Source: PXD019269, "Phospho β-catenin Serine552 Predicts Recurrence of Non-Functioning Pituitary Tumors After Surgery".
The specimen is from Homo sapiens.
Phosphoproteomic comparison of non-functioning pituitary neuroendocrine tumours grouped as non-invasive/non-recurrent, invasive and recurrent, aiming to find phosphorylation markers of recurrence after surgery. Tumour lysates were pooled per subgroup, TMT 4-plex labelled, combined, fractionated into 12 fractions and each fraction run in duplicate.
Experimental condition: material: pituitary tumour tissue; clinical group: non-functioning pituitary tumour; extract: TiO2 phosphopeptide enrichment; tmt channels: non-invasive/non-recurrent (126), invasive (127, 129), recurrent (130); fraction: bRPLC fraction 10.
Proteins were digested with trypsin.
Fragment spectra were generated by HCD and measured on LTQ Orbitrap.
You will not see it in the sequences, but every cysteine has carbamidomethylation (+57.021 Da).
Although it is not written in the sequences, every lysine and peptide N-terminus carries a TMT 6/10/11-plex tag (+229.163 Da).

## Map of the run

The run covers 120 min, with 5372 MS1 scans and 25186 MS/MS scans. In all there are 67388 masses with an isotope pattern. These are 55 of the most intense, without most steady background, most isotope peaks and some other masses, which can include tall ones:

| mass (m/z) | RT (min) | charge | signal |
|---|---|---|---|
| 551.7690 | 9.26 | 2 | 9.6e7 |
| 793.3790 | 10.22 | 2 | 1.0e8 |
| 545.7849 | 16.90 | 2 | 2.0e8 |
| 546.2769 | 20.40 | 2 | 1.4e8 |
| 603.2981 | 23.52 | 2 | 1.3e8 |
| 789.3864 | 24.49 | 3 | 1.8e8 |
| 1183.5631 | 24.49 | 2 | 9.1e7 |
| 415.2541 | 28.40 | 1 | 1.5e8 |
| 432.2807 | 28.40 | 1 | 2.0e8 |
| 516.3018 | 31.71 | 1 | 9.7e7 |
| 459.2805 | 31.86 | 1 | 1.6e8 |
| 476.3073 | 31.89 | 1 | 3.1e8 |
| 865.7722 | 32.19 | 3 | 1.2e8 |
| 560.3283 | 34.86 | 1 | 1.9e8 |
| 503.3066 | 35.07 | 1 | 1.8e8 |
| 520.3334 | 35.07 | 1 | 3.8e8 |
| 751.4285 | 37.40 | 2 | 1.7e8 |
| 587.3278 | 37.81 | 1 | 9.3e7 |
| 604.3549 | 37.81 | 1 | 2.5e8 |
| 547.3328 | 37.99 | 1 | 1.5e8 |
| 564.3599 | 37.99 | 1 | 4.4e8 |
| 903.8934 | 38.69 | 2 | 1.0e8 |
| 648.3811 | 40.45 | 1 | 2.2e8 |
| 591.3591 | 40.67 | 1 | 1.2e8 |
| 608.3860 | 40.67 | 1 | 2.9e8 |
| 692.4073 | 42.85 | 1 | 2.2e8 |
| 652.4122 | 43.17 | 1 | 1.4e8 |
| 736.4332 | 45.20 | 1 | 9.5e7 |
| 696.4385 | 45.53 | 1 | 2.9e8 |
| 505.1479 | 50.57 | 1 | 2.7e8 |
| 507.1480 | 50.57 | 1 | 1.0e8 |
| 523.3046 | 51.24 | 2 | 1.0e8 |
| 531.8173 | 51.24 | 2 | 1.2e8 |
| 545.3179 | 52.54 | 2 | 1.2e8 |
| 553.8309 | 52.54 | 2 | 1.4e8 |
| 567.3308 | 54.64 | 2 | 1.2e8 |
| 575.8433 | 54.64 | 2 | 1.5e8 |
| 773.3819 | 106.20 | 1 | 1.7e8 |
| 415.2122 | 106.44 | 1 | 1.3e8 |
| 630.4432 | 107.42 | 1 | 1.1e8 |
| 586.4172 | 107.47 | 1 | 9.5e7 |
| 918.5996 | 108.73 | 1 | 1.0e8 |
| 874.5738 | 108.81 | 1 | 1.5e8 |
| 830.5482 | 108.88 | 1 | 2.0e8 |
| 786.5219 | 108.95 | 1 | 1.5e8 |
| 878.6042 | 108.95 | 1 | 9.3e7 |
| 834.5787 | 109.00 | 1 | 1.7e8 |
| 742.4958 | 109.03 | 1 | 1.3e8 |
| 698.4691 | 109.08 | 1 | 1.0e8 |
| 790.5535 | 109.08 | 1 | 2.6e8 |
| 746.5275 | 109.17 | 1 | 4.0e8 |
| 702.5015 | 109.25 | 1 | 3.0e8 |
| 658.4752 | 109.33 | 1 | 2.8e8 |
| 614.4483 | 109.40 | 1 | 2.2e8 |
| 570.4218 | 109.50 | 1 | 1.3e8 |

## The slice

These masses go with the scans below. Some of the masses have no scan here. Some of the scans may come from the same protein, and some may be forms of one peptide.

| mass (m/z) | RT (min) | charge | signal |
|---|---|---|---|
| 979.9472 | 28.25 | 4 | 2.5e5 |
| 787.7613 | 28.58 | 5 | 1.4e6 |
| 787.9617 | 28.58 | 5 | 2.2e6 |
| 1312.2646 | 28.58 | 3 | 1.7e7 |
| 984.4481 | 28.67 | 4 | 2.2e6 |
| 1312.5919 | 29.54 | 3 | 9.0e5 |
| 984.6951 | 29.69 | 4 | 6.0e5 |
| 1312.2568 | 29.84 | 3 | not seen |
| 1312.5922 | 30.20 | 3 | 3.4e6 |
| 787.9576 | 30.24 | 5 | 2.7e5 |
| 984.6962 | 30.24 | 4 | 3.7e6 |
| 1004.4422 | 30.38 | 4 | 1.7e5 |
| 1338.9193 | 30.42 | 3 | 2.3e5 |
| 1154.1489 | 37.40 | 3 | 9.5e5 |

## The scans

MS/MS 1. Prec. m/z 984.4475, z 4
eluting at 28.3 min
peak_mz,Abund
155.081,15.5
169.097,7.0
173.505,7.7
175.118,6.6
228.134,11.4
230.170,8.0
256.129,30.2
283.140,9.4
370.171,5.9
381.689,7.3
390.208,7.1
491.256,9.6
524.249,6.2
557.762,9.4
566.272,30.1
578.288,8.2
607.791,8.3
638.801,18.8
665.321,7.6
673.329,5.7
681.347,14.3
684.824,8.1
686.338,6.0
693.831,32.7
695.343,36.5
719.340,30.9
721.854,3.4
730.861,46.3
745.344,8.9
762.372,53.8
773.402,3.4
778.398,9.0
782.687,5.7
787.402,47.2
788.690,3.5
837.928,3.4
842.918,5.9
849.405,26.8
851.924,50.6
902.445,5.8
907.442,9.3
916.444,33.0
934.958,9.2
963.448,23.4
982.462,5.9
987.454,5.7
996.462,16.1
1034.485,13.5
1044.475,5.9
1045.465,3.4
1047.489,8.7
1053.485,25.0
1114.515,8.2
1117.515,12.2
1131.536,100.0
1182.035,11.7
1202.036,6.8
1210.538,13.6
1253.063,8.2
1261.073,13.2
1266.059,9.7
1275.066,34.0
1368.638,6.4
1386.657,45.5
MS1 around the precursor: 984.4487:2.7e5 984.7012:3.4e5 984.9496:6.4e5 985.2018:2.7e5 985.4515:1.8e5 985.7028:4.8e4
Fragment matches: 175.12 y1 +R, 390.21 y3 +SQ, 491.26 y4 +T, 578.29 y5 +S, 665.32 y6 +S, 762.37 y7 +P, 381.69 y7²⁺, 849.41 y8 +S, 963.45 y9 +N, 1034.49 y10 +A, 1131.54 y11 +P, 566.27 y11²⁺, 1386.66 y14 +PGT, 693.83 y14²⁺, 719.34 b5, 1047.49 b8 +GRD, 524.25 b8²⁺, 638.80 b10²⁺ +QT, 695.34 b11²⁺ +I, 730.86 b12²⁺ +A, 787.40 b13²⁺ +L, 851.92 b14²⁺ +E, 916.44 b15²⁺ +E, 996.46 b16²⁺ +C, 1053.49 b17²⁺ +N, 1117.52 b18²⁺ +Q, 1182.04 b19²⁺ +E, 1210.54 b20²⁺ +G, 1275.07 b21²⁺ +E, 745.34 y7-NH3, 1114.52 y11-NH3, 557.76 y11-NH3²⁺, 607.79 y12-H2O²⁺, 1368.64 y14-H2O, 684.82 y14-H2O²⁺, 686.34 b11-H2O²⁺, 721.85 b12-H2O²⁺, 778.40 b13-H2O²⁺, 842.92 b14-H2O²⁺, 907.44 b15-H2O²⁺, 987.45 b16-H2O²⁺, 1044.48 b17-H2O²⁺, 1202.04 b20-NH3²⁺, 1266.06 b21-H2O²⁺, 155.08 internal-PG, 169.10 internal-PA, 256.13 internal-PGT, 283.14 internal-PAN, 370.17 internal-PANS, 230.17 intact tag
Top candidate: GSETDGRDQTIALEECNQEGEPGTPANSPSSTSQR, probability 99%
Source protein: Immunoglobulin superfamily member 1 (IGSF1, Q8N6C5)

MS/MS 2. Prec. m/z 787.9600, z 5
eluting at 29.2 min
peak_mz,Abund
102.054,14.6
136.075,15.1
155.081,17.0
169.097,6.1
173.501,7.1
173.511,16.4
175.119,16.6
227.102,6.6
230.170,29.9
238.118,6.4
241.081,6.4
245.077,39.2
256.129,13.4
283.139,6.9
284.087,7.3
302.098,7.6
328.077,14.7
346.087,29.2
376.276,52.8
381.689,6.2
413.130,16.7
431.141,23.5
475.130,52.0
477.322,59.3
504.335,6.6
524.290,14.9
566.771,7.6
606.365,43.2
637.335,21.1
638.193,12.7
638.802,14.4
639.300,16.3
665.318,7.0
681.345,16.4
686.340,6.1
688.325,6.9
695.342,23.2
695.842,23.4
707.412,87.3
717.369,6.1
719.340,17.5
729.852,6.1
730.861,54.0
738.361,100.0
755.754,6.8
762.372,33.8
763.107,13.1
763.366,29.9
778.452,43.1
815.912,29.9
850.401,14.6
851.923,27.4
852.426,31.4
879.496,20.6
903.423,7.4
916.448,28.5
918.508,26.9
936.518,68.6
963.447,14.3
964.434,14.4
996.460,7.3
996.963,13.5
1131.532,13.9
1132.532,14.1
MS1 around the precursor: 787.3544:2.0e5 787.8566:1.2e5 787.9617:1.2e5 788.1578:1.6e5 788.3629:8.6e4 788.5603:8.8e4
Fragment matches: 175.12 y1 +R, 665.32 y6, 762.37 y7 +P, 381.69 y7²⁺, 963.45 y9 +NS, 1131.53 y11 +PA, 719.34 b5, 638.80 b10²⁺, 695.34 b11²⁺ +I, 730.86 b12²⁺ +A, 851.92 b14²⁺ +LE, 916.45 b15²⁺ +E, 996.46 b16²⁺ +C, 686.34 b11-H2O²⁺, 102.05 imm(E), 230.17 intact tag, 639.30 b10²⁺ M+1, 695.84 b11²⁺ M+1, 852.43 b14²⁺ M+1, 996.96 b16²⁺ M+1, 1132.53 y11 M+1
Top candidate: GSETDGRDQTIALEECNQEGEPGTPANSPSSTSQR with an M+1 precursor, probability 55%; else GSETDGRDQTIALEECN(+0.98)QEGEPGTPANSPSSTSQR, probability 15%; else GSETDGRDQTIALEECNQ(+0.98)EGEPGTPANSPSSTSQR, probability 5%; else GSETDGRDQTIALEECNQEGEPGTPAN(+0.98)SPSSTSQR, probability 5%
Source protein: Immunoglobulin superfamily member 1 (IGSF1, Q8N6C5)

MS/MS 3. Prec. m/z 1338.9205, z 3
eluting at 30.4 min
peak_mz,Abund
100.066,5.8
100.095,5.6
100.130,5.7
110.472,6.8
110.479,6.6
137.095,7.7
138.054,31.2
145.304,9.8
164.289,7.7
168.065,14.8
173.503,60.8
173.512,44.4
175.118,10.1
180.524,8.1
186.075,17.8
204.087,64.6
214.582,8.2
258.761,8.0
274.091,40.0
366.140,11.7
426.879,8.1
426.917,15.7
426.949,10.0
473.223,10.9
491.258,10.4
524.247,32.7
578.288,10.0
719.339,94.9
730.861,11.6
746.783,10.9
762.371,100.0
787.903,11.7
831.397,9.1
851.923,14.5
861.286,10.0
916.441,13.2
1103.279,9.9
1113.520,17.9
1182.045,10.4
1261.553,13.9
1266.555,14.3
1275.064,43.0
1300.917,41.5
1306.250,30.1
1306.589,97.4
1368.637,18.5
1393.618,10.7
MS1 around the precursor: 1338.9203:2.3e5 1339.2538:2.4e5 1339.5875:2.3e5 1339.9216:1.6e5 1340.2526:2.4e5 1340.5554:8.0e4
Against scan 1, this peptide measures about 79.98 Da heavier. Shared peaks include scan 1's b12²⁺, b14²⁺, b15²⁺, b21²⁺, y1, y4, y5 and y7.
Fragment matches: 175.12 y1 +R, 491.26 y4 +TSQ, 578.29 y5 +S, 762.37 y7 +PS, 719.34 b5, 524.25 b8²⁺ +GRD, 730.86 b12²⁺, 851.92 b14²⁺ +LE, 916.44 b15²⁺ +E, 1275.06 b21²⁺, 831.40 y8-H3PO4, 473.22 y9-H3PO4²⁺, 1113.52 y11-H3PO4, 1368.64 y14-H3PO4, 1266.56 b21-NH3²⁺, 1393.62 b24-H2O²⁺, 1306.25 precursor-H3PO4³⁺, 1306.59 precursor-H3PO4³⁺ M+1
Top candidate: GSETDGRDQTIALEECNQEGEPGTPANS(+79.97)PSSTSQR, probability 90%
Source protein: Immunoglobulin superfamily member 1 (IGSF1, Q8N6C5)

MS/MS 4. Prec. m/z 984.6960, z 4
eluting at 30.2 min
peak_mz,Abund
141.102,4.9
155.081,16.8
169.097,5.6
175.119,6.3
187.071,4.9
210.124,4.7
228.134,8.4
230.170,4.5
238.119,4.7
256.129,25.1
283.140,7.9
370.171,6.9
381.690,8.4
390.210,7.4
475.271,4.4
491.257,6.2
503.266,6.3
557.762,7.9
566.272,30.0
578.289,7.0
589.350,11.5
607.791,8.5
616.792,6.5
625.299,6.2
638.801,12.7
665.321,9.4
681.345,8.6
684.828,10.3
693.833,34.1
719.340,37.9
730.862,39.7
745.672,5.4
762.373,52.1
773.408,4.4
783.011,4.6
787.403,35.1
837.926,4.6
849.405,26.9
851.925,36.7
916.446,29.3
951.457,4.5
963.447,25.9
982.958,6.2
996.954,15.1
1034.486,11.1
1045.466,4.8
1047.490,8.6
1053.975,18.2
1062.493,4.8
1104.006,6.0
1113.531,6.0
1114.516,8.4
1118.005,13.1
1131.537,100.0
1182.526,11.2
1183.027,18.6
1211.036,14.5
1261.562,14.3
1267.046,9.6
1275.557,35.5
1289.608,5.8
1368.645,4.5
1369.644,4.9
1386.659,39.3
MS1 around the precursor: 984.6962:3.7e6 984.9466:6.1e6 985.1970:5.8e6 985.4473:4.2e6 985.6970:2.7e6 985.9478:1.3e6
Against scan 1, this peptide measures about 0.99 Da heavier. Shared peaks include scan 1's y7²⁺, y8, y9, y10, y11, y11²⁺, y14 and y14²⁺. Moved by the same mass, divided by the ion's charge: that scan's b17²⁺ to 1053.98, b18²⁺ to 1118.01, b19²⁺ to 1182.53, b20²⁺ to 1211.04, b21²⁺ to 1275.56.
Fragment matches: 175.12 y1 +R, 390.21 y3 +SQ, 491.26 y4 +T, 578.29 y5 +S, 665.32 y6 +S, 762.37 y7 +P, 381.69 y7²⁺, 849.41 y8 +S, 963.45 y9 +N, 1034.49 y10 +A, 1131.54 y11 +P, 566.27 y11²⁺, 616.79 y12²⁺ +T, 1289.61 y13 +G, 1386.66 y14 +P, 693.83 y14²⁺, 503.27 b3 +GSE, 719.34 b5 +TD, 1047.49 b8 +GRD, 638.80 b10²⁺ +QT, 730.86 b12²⁺ +IA, 787.40 b13²⁺ +L, 851.93 b14²⁺ +E, 916.45 b15²⁺ +E, 1053.98 b17²⁺ +CN(+0.98), 1118.01 b18²⁺ +Q, 1182.53 b19²⁺ +E, 1211.04 b20²⁺ +G, 1275.56 b21²⁺ +E, 1113.53 y11-H2O, 1114.52 y11-NH3, 557.76 y11-NH3²⁺, 607.79 y12-H2O²⁺, 1368.65 y14-H2O, 1369.64 y14-NH3, 684.83 y14-H2O²⁺, 1045.47 b17-NH3²⁺, 1267.05 b21-NH3²⁺, 475.27 a3, 141.10 internal-PA-CO, 155.08 internal-PG, 169.10 internal-PA, 187.07 internal-EG, 238.12 internal-PGT-H2O, 256.13 internal-PGT, 283.14 internal-PAN, 370.17 internal-PANS, 230.17 intact tag, 1183.03 b19²⁺ M+1
Top candidate: GSETDGRDQTIALEECN(+0.98)QEGEPGTPANSPSSTSQR, probability 95%
Source protein: Immunoglobulin superfamily member 1 (IGSF1, Q8N6C5)

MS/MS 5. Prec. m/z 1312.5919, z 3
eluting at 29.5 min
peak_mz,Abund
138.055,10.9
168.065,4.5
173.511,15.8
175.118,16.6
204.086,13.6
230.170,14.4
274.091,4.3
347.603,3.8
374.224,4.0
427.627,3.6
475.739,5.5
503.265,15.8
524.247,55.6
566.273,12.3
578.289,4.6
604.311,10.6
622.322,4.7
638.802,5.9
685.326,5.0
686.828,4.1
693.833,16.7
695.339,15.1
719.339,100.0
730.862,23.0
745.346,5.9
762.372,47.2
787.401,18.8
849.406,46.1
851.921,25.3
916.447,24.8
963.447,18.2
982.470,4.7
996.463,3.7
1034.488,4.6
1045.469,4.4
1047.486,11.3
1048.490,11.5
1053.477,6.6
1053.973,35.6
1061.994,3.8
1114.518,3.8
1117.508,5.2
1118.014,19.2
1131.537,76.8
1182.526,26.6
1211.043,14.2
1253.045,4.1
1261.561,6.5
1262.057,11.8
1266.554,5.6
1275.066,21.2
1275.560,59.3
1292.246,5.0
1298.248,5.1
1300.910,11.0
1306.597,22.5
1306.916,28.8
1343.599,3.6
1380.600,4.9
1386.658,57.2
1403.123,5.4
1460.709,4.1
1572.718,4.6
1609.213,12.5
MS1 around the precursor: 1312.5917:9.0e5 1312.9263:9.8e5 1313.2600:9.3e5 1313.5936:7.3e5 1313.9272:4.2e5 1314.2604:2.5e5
The same neutral mass as scan 4, at another charge. The peaks in common include scan 4's y7, y8, y9, y10, y11, y11²⁺, y14 and y14²⁺.
Fragment matches: 175.12 y1 +R, 578.29 y5, 762.37 y7 +PS, 849.41 y8 +S, 963.45 y9 +N, 1034.49 y10 +A, 1131.54 y11 +P, 566.27 y11²⁺, 1386.66 y14 +PGT, 693.83 y14²⁺, 1572.72 y16 +GE, 1609.21 y30²⁺, 374.22 b2 +GS, 503.27 b3 +E, 604.31 b4 +T, 719.34 b5 +D, 1047.49 b8 +GRD, 524.25 b8²⁺, 638.80 b10²⁺ +QT, 695.34 b11²⁺ +I, 1460.71 b12 +A, 730.86 b12²⁺, 787.40 b13²⁺ +L, 851.92 b14²⁺ +E, 916.45 b15²⁺ +E, 996.46 b16²⁺ +C, 1053.97 b17²⁺ +N(+0.98), 1118.01 b18²⁺ +Q, 1182.53 b19²⁺ +E, 1211.04 b20²⁺ +G, 1275.56 b21²⁺ +E, 1403.12 b24²⁺ +PGT, 745.35 y7-NH3, 1114.52 y11-NH3, 685.33 y14-NH3²⁺, 686.83 b11-NH3²⁺, 1045.47 b17-NH3²⁺, 1266.55 b21-H2O²⁺, 1343.60 b23-H2O²⁺, 1306.60 precursor-H2O³⁺, 1306.92 precursor-NH3³⁺, 230.17 intact tag, 1048.49 b8 M+1
Top candidate: GSETDGRDQTIALEECN(+0.98)QEGEPGTPANSPSSTSQR, probability 85%; else GSETDGRDQTIALEECNQ(+0.98)EGEPGTPANSPSSTSQR, probability 10%
Source protein: Immunoglobulin superfamily member 1 (IGSF1, Q8N6C5)

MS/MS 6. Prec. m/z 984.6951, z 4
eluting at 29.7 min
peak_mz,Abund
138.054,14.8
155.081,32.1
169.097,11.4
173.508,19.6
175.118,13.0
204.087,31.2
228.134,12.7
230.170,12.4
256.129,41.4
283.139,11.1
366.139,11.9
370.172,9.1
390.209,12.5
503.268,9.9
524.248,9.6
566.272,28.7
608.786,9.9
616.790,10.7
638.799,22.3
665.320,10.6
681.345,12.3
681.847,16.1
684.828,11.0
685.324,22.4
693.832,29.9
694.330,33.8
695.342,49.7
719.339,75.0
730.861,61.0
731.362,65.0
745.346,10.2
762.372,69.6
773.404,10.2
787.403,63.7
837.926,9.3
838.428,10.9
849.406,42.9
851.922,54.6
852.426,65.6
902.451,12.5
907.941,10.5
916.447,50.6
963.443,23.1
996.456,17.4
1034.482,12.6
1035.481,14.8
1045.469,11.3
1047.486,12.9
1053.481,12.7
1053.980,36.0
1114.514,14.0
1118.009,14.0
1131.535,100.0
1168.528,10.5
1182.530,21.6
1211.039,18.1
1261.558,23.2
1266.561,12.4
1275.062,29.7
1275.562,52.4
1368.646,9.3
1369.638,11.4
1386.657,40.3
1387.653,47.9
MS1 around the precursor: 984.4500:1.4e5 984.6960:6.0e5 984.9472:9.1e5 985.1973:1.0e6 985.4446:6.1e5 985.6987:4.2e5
Same neutral mass as scan 5, in a different charge state and at about the same time. Recurring here: that scan's y7, y8, y9, y10, y11, y11²⁺, y14 and y14²⁺.
Fragment matches: 175.12 y1 +R, 390.21 y3 +SQ, 665.32 y6 +SST, 762.37 y7 +P, 849.41 y8 +S, 963.44 y9 +N, 1034.48 y10 +A, 1131.54 y11 +P, 566.27 y11²⁺, 616.79 y12²⁺ +T, 1386.66 y14 +PG, 693.83 y14²⁺, 503.27 b3 +GSE, 719.34 b5 +TD, 1047.49 b8 +GRD, 524.25 b8²⁺, 638.80 b10²⁺ +QT, 695.34 b11²⁺ +I, 730.86 b12²⁺ +A, 787.40 b13²⁺ +L, 851.92 b14²⁺ +E, 916.45 b15²⁺ +E, 996.46 b16²⁺ +C, 1053.98 b17²⁺ +N(+0.98), 1118.01 b18²⁺ +Q, 1182.53 b19²⁺ +E, 1211.04 b20²⁺ +G, 1275.56 b21²⁺ +E, 745.35 y7-NH3, 1114.51 y11-NH3, 1368.65 y14-H2O, 1369.64 y14-NH3, 684.83 y14-H2O²⁺, 685.32 y14-NH3²⁺, 907.94 b15-NH3²⁺, 1045.47 b17-NH3²⁺, 1266.56 b21-H2O²⁺, 155.08 internal-PG, 169.10 internal-PA, 256.13 internal-PGT, 283.14 internal-PAN, 370.17 internal-PANS, 230.17 intact tag, 694.33 y14²⁺ M+1, 731.36 b12²⁺ M+1, 852.43 b14²⁺ M+1, 1035.48 y10 M+1, 1387.65 y14 M+1
Top candidate: GSETDGRDQTIALEECN(+0.98)QEGEPGTPANSPSSTSQR, probability 60%; else GSETDGRDQTIALEECNQ(+0.98)EGEPGTPANSPSSTSQR, probability 35%
Source protein: Immunoglobulin superfamily member 1 (IGSF1, Q8N6C5)

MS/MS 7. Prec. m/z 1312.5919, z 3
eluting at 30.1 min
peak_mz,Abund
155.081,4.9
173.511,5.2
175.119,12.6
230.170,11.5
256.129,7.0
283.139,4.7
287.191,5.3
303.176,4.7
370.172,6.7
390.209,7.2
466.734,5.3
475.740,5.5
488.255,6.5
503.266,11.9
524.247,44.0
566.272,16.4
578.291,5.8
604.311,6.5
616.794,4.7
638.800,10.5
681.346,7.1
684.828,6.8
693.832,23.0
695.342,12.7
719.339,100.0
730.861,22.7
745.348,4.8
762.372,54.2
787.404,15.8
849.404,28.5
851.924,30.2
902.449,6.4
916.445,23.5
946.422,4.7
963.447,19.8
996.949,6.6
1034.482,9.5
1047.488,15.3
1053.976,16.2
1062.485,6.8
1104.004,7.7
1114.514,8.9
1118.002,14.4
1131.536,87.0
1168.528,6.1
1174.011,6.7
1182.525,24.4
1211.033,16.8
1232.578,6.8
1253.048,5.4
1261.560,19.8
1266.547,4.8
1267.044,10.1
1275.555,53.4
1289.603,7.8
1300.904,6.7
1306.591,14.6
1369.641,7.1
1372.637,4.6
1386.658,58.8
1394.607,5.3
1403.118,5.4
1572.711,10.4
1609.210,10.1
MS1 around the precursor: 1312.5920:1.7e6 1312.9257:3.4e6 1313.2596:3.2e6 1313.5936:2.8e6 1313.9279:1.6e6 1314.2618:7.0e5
The same precursor as scan 5. The peaks in common include that scan's y9, y10, y11, y11²⁺, y14, y14²⁺, y16 and y30²⁺.
Fragment matches: 175.12 y1 +R, 303.18 y2 +Q, 390.21 y3 +S, 578.29 y5 +ST, 762.37 y7 +PS, 849.40 y8 +S, 963.45 y9 +N, 1034.48 y10 +A, 1131.54 y11 +P, 566.27 y11²⁺, 1232.58 y12 +T, 616.79 y12²⁺, 1289.60 y13 +G, 1386.66 y14 +P, 693.83 y14²⁺, 1572.71 y16 +GE, 1609.21 y30²⁺, 287.19 b1 +G, 503.27 b3 +SE, 604.31 b4 +T, 719.34 b5 +D, 466.73 b7²⁺ +GR, 1047.49 b8 +D, 524.25 b8²⁺, 638.80 b10²⁺ +QT, 695.34 b11²⁺ +I, 730.86 b12²⁺ +A, 787.40 b13²⁺ +L, 851.92 b14²⁺ +E, 916.45 b15²⁺ +E, 1053.98 b17²⁺ +CN(+0.98), 1118.00 b18²⁺ +Q, 1182.53 b19²⁺ +E, 1211.03 b20²⁺ +G, 1275.56 b21²⁺ +E, 1403.12 b24²⁺ +PGT, 745.35 y7-NH3, 946.42 y9-NH3, 1114.51 y11-NH3, 1369.64 y14-NH3, 684.83 y14-H2O²⁺, 1174.01 b19-NH3²⁺, 1266.55 b21-H2O²⁺, 1267.04 b21-NH3²⁺, 1394.61 b24-NH3²⁺, 1306.59 precursor-H2O³⁺, 155.08 internal-PG, 256.13 internal-PGT, 283.14 internal-PAN, 370.17 internal-PANS, 230.17 intact tag
Top candidate: GSETDGRDQTIALEECN(+0.98)QEGEPGTPANSPSSTSQR, probability 95%
Source protein: Immunoglobulin superfamily member 1 (IGSF1, Q8N6C5)

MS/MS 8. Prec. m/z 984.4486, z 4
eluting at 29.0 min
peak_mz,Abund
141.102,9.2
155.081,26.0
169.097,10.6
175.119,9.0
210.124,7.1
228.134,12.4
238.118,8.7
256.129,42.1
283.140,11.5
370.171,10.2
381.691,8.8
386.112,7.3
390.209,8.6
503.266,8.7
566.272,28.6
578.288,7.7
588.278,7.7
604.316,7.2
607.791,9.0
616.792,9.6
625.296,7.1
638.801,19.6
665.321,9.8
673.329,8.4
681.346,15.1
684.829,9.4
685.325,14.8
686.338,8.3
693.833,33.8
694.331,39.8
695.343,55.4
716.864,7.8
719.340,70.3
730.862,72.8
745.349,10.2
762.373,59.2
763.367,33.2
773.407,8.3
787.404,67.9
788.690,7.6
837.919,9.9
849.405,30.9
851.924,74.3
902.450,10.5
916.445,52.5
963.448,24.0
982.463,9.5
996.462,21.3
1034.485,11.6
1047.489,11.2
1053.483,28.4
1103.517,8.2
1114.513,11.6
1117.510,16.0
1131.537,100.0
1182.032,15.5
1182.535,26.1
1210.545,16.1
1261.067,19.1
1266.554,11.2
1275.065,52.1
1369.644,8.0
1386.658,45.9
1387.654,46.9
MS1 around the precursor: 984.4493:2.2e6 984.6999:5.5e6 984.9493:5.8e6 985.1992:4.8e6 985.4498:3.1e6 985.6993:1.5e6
The same precursor as scan 1. Recurring here: scan 1's y7²⁺, y8, y9, y10, y11, y11²⁺, y14 and y14²⁺.
Fragment matches: 175.12 y1 +R, 390.21 y3 +SQ, 578.29 y5 +ST, 665.32 y6 +S, 762.37 y7 +P, 381.69 y7²⁺, 849.41 y8 +S, 963.45 y9 +N, 1034.49 y10 +A, 1131.54 y11 +P, 566.27 y11²⁺, 616.79 y12²⁺ +T, 1386.66 y14 +PG, 693.83 y14²⁺, 503.27 b3 +GSE, 604.32 b4 +T, 719.34 b5 +D, 1047.49 b8 +GRD, 588.28 b9²⁺ +Q, 638.80 b10²⁺ +T, 695.34 b11²⁺ +I, 730.86 b12²⁺ +A, 787.40 b13²⁺ +L, 851.92 b14²⁺ +E, 916.45 b15²⁺ +E, 996.46 b16²⁺ +C, 1053.48 b17²⁺ +N, 1117.51 b18²⁺ +Q, 1182.03 b19²⁺ +E, 1210.55 b20²⁺ +G, 1275.07 b21²⁺ +E, 745.35 y7-NH3, 1114.51 y11-NH3, 607.79 y12-H2O²⁺, 1369.64 y14-NH3, 684.83 y14-H2O²⁺, 685.33 y14-NH3²⁺, 686.34 b11-H2O²⁺, 1266.55 b21-NH3²⁺, 141.10 internal-PA-CO, 155.08 internal-PG, 169.10 internal-PA, 238.12 internal-PGT-H2O, 256.13 internal-PGT, 283.14 internal-PAN, 370.17 internal-PANS, 694.33 y14²⁺ M+1, 1182.54 b19²⁺ M+1, 1387.65 y14 M+1
Top candidate: GSETDGRDQTIALEECNQEGEPGTPANSPSSTSQR, probability 99%
Source protein: Immunoglobulin superfamily member 1 (IGSF1, Q8N6C5)

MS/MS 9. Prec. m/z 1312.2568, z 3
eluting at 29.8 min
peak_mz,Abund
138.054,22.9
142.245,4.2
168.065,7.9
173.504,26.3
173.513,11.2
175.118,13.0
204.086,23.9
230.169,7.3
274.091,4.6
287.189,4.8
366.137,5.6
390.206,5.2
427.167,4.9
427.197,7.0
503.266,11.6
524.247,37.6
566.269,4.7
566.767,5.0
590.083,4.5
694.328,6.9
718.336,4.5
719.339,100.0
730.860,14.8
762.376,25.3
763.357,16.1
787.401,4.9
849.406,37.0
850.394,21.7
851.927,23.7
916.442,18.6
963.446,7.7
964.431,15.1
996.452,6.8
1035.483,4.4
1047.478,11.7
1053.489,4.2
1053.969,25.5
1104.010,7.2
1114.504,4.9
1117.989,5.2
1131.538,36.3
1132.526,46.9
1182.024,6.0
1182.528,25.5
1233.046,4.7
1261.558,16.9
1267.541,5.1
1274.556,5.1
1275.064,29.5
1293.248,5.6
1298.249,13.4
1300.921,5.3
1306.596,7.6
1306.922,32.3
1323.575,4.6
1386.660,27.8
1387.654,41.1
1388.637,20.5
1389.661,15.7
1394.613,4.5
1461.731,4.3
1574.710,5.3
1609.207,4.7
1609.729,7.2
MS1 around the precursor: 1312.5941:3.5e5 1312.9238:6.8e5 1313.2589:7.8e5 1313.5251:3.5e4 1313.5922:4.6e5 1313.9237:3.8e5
The same neutral mass as scan 1, in a different charge state. Shared peaks include that scan's y1, y3, y7, y8, y9, y11, y11²⁺ and y14.
Fragment matches: 175.12 y1 +R, 390.21 y3 +SQ, 762.38 y7, 849.41 y8 +S, 963.45 y9 +N, 1131.54 y11 +PA, 566.27 y11²⁺, 1386.66 y14 +PGT, 287.19 b1 +G, 503.27 b3 +SE, 719.34 b5 +TD, 1047.48 b8 +GRD, 524.25 b8²⁺, 1389.66 b11 +QTI, 730.86 b12²⁺ +A, 787.40 b13²⁺ +L, 851.93 b14²⁺ +E, 916.44 b15²⁺ +E, 996.45 b16²⁺ +C, 1053.49 b17²⁺ +N, 1182.02 b19²⁺ +QE, 1275.06 b21²⁺ +GE, 1323.58 b22²⁺ +P, 1114.50 y11-NH3, 1306.60 precursor-NH3³⁺, 230.17 intact tag, 566.77 y11²⁺ M+1, 1306.92 precursor-NH3³⁺ M+1, 1387.65 y14 M+1
Top candidate: GSETDGRDQTIALEECNQEGEPGTPANSPSSTSQR, probability 90%
Source protein: Immunoglobulin superfamily member 1 (IGSF1, Q8N6C5)

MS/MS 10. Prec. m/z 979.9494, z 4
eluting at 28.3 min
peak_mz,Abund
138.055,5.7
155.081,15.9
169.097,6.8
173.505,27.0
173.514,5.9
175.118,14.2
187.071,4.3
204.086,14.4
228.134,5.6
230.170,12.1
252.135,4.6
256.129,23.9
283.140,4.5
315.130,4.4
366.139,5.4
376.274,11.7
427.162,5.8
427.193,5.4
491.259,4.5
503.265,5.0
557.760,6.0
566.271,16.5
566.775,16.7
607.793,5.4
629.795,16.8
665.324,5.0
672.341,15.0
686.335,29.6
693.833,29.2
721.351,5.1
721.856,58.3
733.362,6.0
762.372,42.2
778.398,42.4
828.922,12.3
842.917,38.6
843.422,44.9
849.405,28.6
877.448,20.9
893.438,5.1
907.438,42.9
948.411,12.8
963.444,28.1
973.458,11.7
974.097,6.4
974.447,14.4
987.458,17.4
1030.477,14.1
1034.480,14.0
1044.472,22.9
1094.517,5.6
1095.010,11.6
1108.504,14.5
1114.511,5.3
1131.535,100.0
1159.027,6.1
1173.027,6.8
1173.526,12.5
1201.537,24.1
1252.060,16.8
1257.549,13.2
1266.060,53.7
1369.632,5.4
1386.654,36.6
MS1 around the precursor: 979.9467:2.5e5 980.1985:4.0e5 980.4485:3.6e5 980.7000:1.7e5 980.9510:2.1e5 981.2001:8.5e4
Fragment matches: 175.12 y1 +R, 491.26 y4 +TSQ, 665.32 y6 +SS, 762.37 y7 +P, 849.41 y8 +S, 963.44 y9 +N, 1034.48 y10 +A, 1131.54 y11 +P, 566.27 y11²⁺, 1386.65 y14 +PGT, 693.83 y14²⁺, 503.27 b3 +GSE, 629.80 b10²⁺, 686.34 b11²⁺ +I, 721.86 b12²⁺ +A, 778.40 b13²⁺ +L, 842.92 b14²⁺ +E, 907.44 b15²⁺ +E, 987.46 b16²⁺ +C, 1044.47 b17²⁺ +N, 1108.50 b18²⁺ +Q, 1173.03 b19²⁺ +E, 1201.54 b20²⁺ +G, 1266.06 b21²⁺ +E, 1114.51 y11-NH3, 557.76 y11-NH3²⁺, 607.79 y12-H2O²⁺, 1369.63 y14-NH3, 1257.55 b21-NH3²⁺, 155.08 internal-PG, 169.10 internal-PA, 187.07 internal-EG, 256.13 internal-PGT, 283.14 internal-PAN, 315.13 internal-QEG, 230.17 intact tag, 566.78 y11²⁺ M+1, 843.42 b14²⁺ M+1, 1173.53 b19²⁺ M+1
Top candidate: GSETDGRDQT(-18.01)IALEECNQEGEPGTPANSPSSTSQR, probability 35%; else GSET(-18.01)DGRDQTIALEECNQEGEPGTPANSPSSTSQR, probability 30%; else GSETD(-18.01)GRDQTIALEECNQEGEPGTPANSPSSTSQR, probability 10%; else GSETDGRD(-18.01)QTIALEECNQEGEPGTPANSPSSTSQR, probability 10%
Source protein: Immunoglobulin superfamily member 1 (IGSF1, Q8N6C5)

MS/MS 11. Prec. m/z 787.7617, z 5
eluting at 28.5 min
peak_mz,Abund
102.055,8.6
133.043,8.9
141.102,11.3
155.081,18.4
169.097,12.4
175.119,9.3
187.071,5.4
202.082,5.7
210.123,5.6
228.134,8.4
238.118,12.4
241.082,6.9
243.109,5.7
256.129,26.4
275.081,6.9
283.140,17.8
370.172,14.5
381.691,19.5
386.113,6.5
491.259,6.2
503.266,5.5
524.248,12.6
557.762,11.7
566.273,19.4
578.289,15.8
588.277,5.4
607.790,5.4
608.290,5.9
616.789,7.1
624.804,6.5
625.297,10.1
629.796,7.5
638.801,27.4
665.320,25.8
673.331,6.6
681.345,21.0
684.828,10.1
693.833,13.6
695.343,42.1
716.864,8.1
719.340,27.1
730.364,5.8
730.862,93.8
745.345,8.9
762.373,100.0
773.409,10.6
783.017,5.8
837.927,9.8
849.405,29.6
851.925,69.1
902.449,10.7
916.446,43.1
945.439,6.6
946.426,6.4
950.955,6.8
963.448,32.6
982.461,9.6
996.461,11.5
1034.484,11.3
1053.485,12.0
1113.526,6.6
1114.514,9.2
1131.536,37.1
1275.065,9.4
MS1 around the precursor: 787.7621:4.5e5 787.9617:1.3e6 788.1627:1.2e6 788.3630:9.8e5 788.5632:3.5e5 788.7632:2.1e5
The same neutral mass as scan 8, in a different charge state. Shared peaks include that scan's y7, y7²⁺, y8, y9, y10, y11, y11²⁺ and y14²⁺.
Fragment matches: 175.12 y1 +R, 491.26 y4 +TSQ, 578.29 y5 +S, 665.32 y6 +S, 762.37 y7 +P, 381.69 y7²⁺, 849.41 y8 +S, 963.45 y9 +N, 1034.48 y10 +A, 1131.54 y11 +P, 566.27 y11²⁺, 693.83 y14²⁺ +PGT, 503.27 b3 +GSE, 719.34 b5 +TD, 524.25 b8²⁺ +GRD, 588.28 b9²⁺ +Q, 638.80 b10²⁺ +T, 695.34 b11²⁺ +I, 730.86 b12²⁺ +A, 851.93 b14²⁺ +LE, 916.45 b15²⁺ +E, 996.46 b16²⁺ +C, 1053.49 b17²⁺ +N, 1275.07 b21²⁺, 745.35 y7-NH3, 945.44 y9-H2O, 946.43 y9-NH3, 1113.53 y11-H2O, 1114.51 y11-NH3, 557.76 y11-NH3²⁺, 607.79 y12-H2O²⁺, 684.83 y14-H2O²⁺, 629.80 b10-H2O²⁺, 141.10 internal-PA-CO, 155.08 internal-PG, 169.10 internal-PA, 187.07 internal-EG, 202.08 internal-NS, 238.12 internal-PGT-H2O, 243.11 internal-NQ, 256.13 internal-PGT, 275.08 internal-CN, 283.14 internal-PAN, 370.17 internal-PANS, 102.06 imm(E), 133.04 imm(C(cam)), 608.29 y12-H2O²⁺ M+1
Top candidate: GSETDGRDQTIALEECNQEGEPGTPANSPSSTSQR, probability 99%
Source protein: Immunoglobulin superfamily member 1 (IGSF1, Q8N6C5)

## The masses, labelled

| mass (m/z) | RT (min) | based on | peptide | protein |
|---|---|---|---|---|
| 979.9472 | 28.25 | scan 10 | GSETDGRDQT(-18.01)IALEECNQEGEPGTPANSPSSTSQR (site uncertain) | IGSF1 |
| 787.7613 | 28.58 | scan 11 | GSETDGRDQTIALEECNQEGEPGTPANSPSSTSQR | IGSF1 |
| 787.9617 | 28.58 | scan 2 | GSETDGRDQTIALEECNQEGEPGTPANSPSSTSQR with an M+1 precursor (modification uncertain) | IGSF1 |
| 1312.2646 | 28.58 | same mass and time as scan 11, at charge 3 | GSETDGRDQTIALEECNQEGEPGTPANSPSSTSQR | IGSF1 |
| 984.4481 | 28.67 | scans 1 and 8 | GSETDGRDQTIALEECNQEGEPGTPANSPSSTSQR | IGSF1 |
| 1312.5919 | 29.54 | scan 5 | GSETDGRDQTIALEECN(+0.98)QEGEPGTPANSPSSTSQR (site uncertain) | IGSF1 |
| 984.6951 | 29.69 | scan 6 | GSETDGRDQTIALEECN(+0.98)QEGEPGTPANSPSSTSQR (site uncertain) | IGSF1 |
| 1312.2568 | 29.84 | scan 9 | GSETDGRDQTIALEECNQEGEPGTPANSPSSTSQR | IGSF1 |
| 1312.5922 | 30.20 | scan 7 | GSETDGRDQTIALEECN(+0.98)QEGEPGTPANSPSSTSQR | IGSF1 |
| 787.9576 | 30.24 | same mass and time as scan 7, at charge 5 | GSETDGRDQTIALEECN(+0.98)QEGEPGTPANSPSSTSQR | IGSF1 |
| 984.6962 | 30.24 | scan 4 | GSETDGRDQTIALEECN(+0.98)QEGEPGTPANSPSSTSQR | IGSF1 |
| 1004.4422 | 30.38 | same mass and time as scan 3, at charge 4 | GSETDGRDQTIALEECNQEGEPGTPANS(+79.97)PSSTSQR | IGSF1 |
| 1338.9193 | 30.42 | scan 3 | GSETDGRDQTIALEECNQEGEPGTPANS(+79.97)PSSTSQR | IGSF1 |
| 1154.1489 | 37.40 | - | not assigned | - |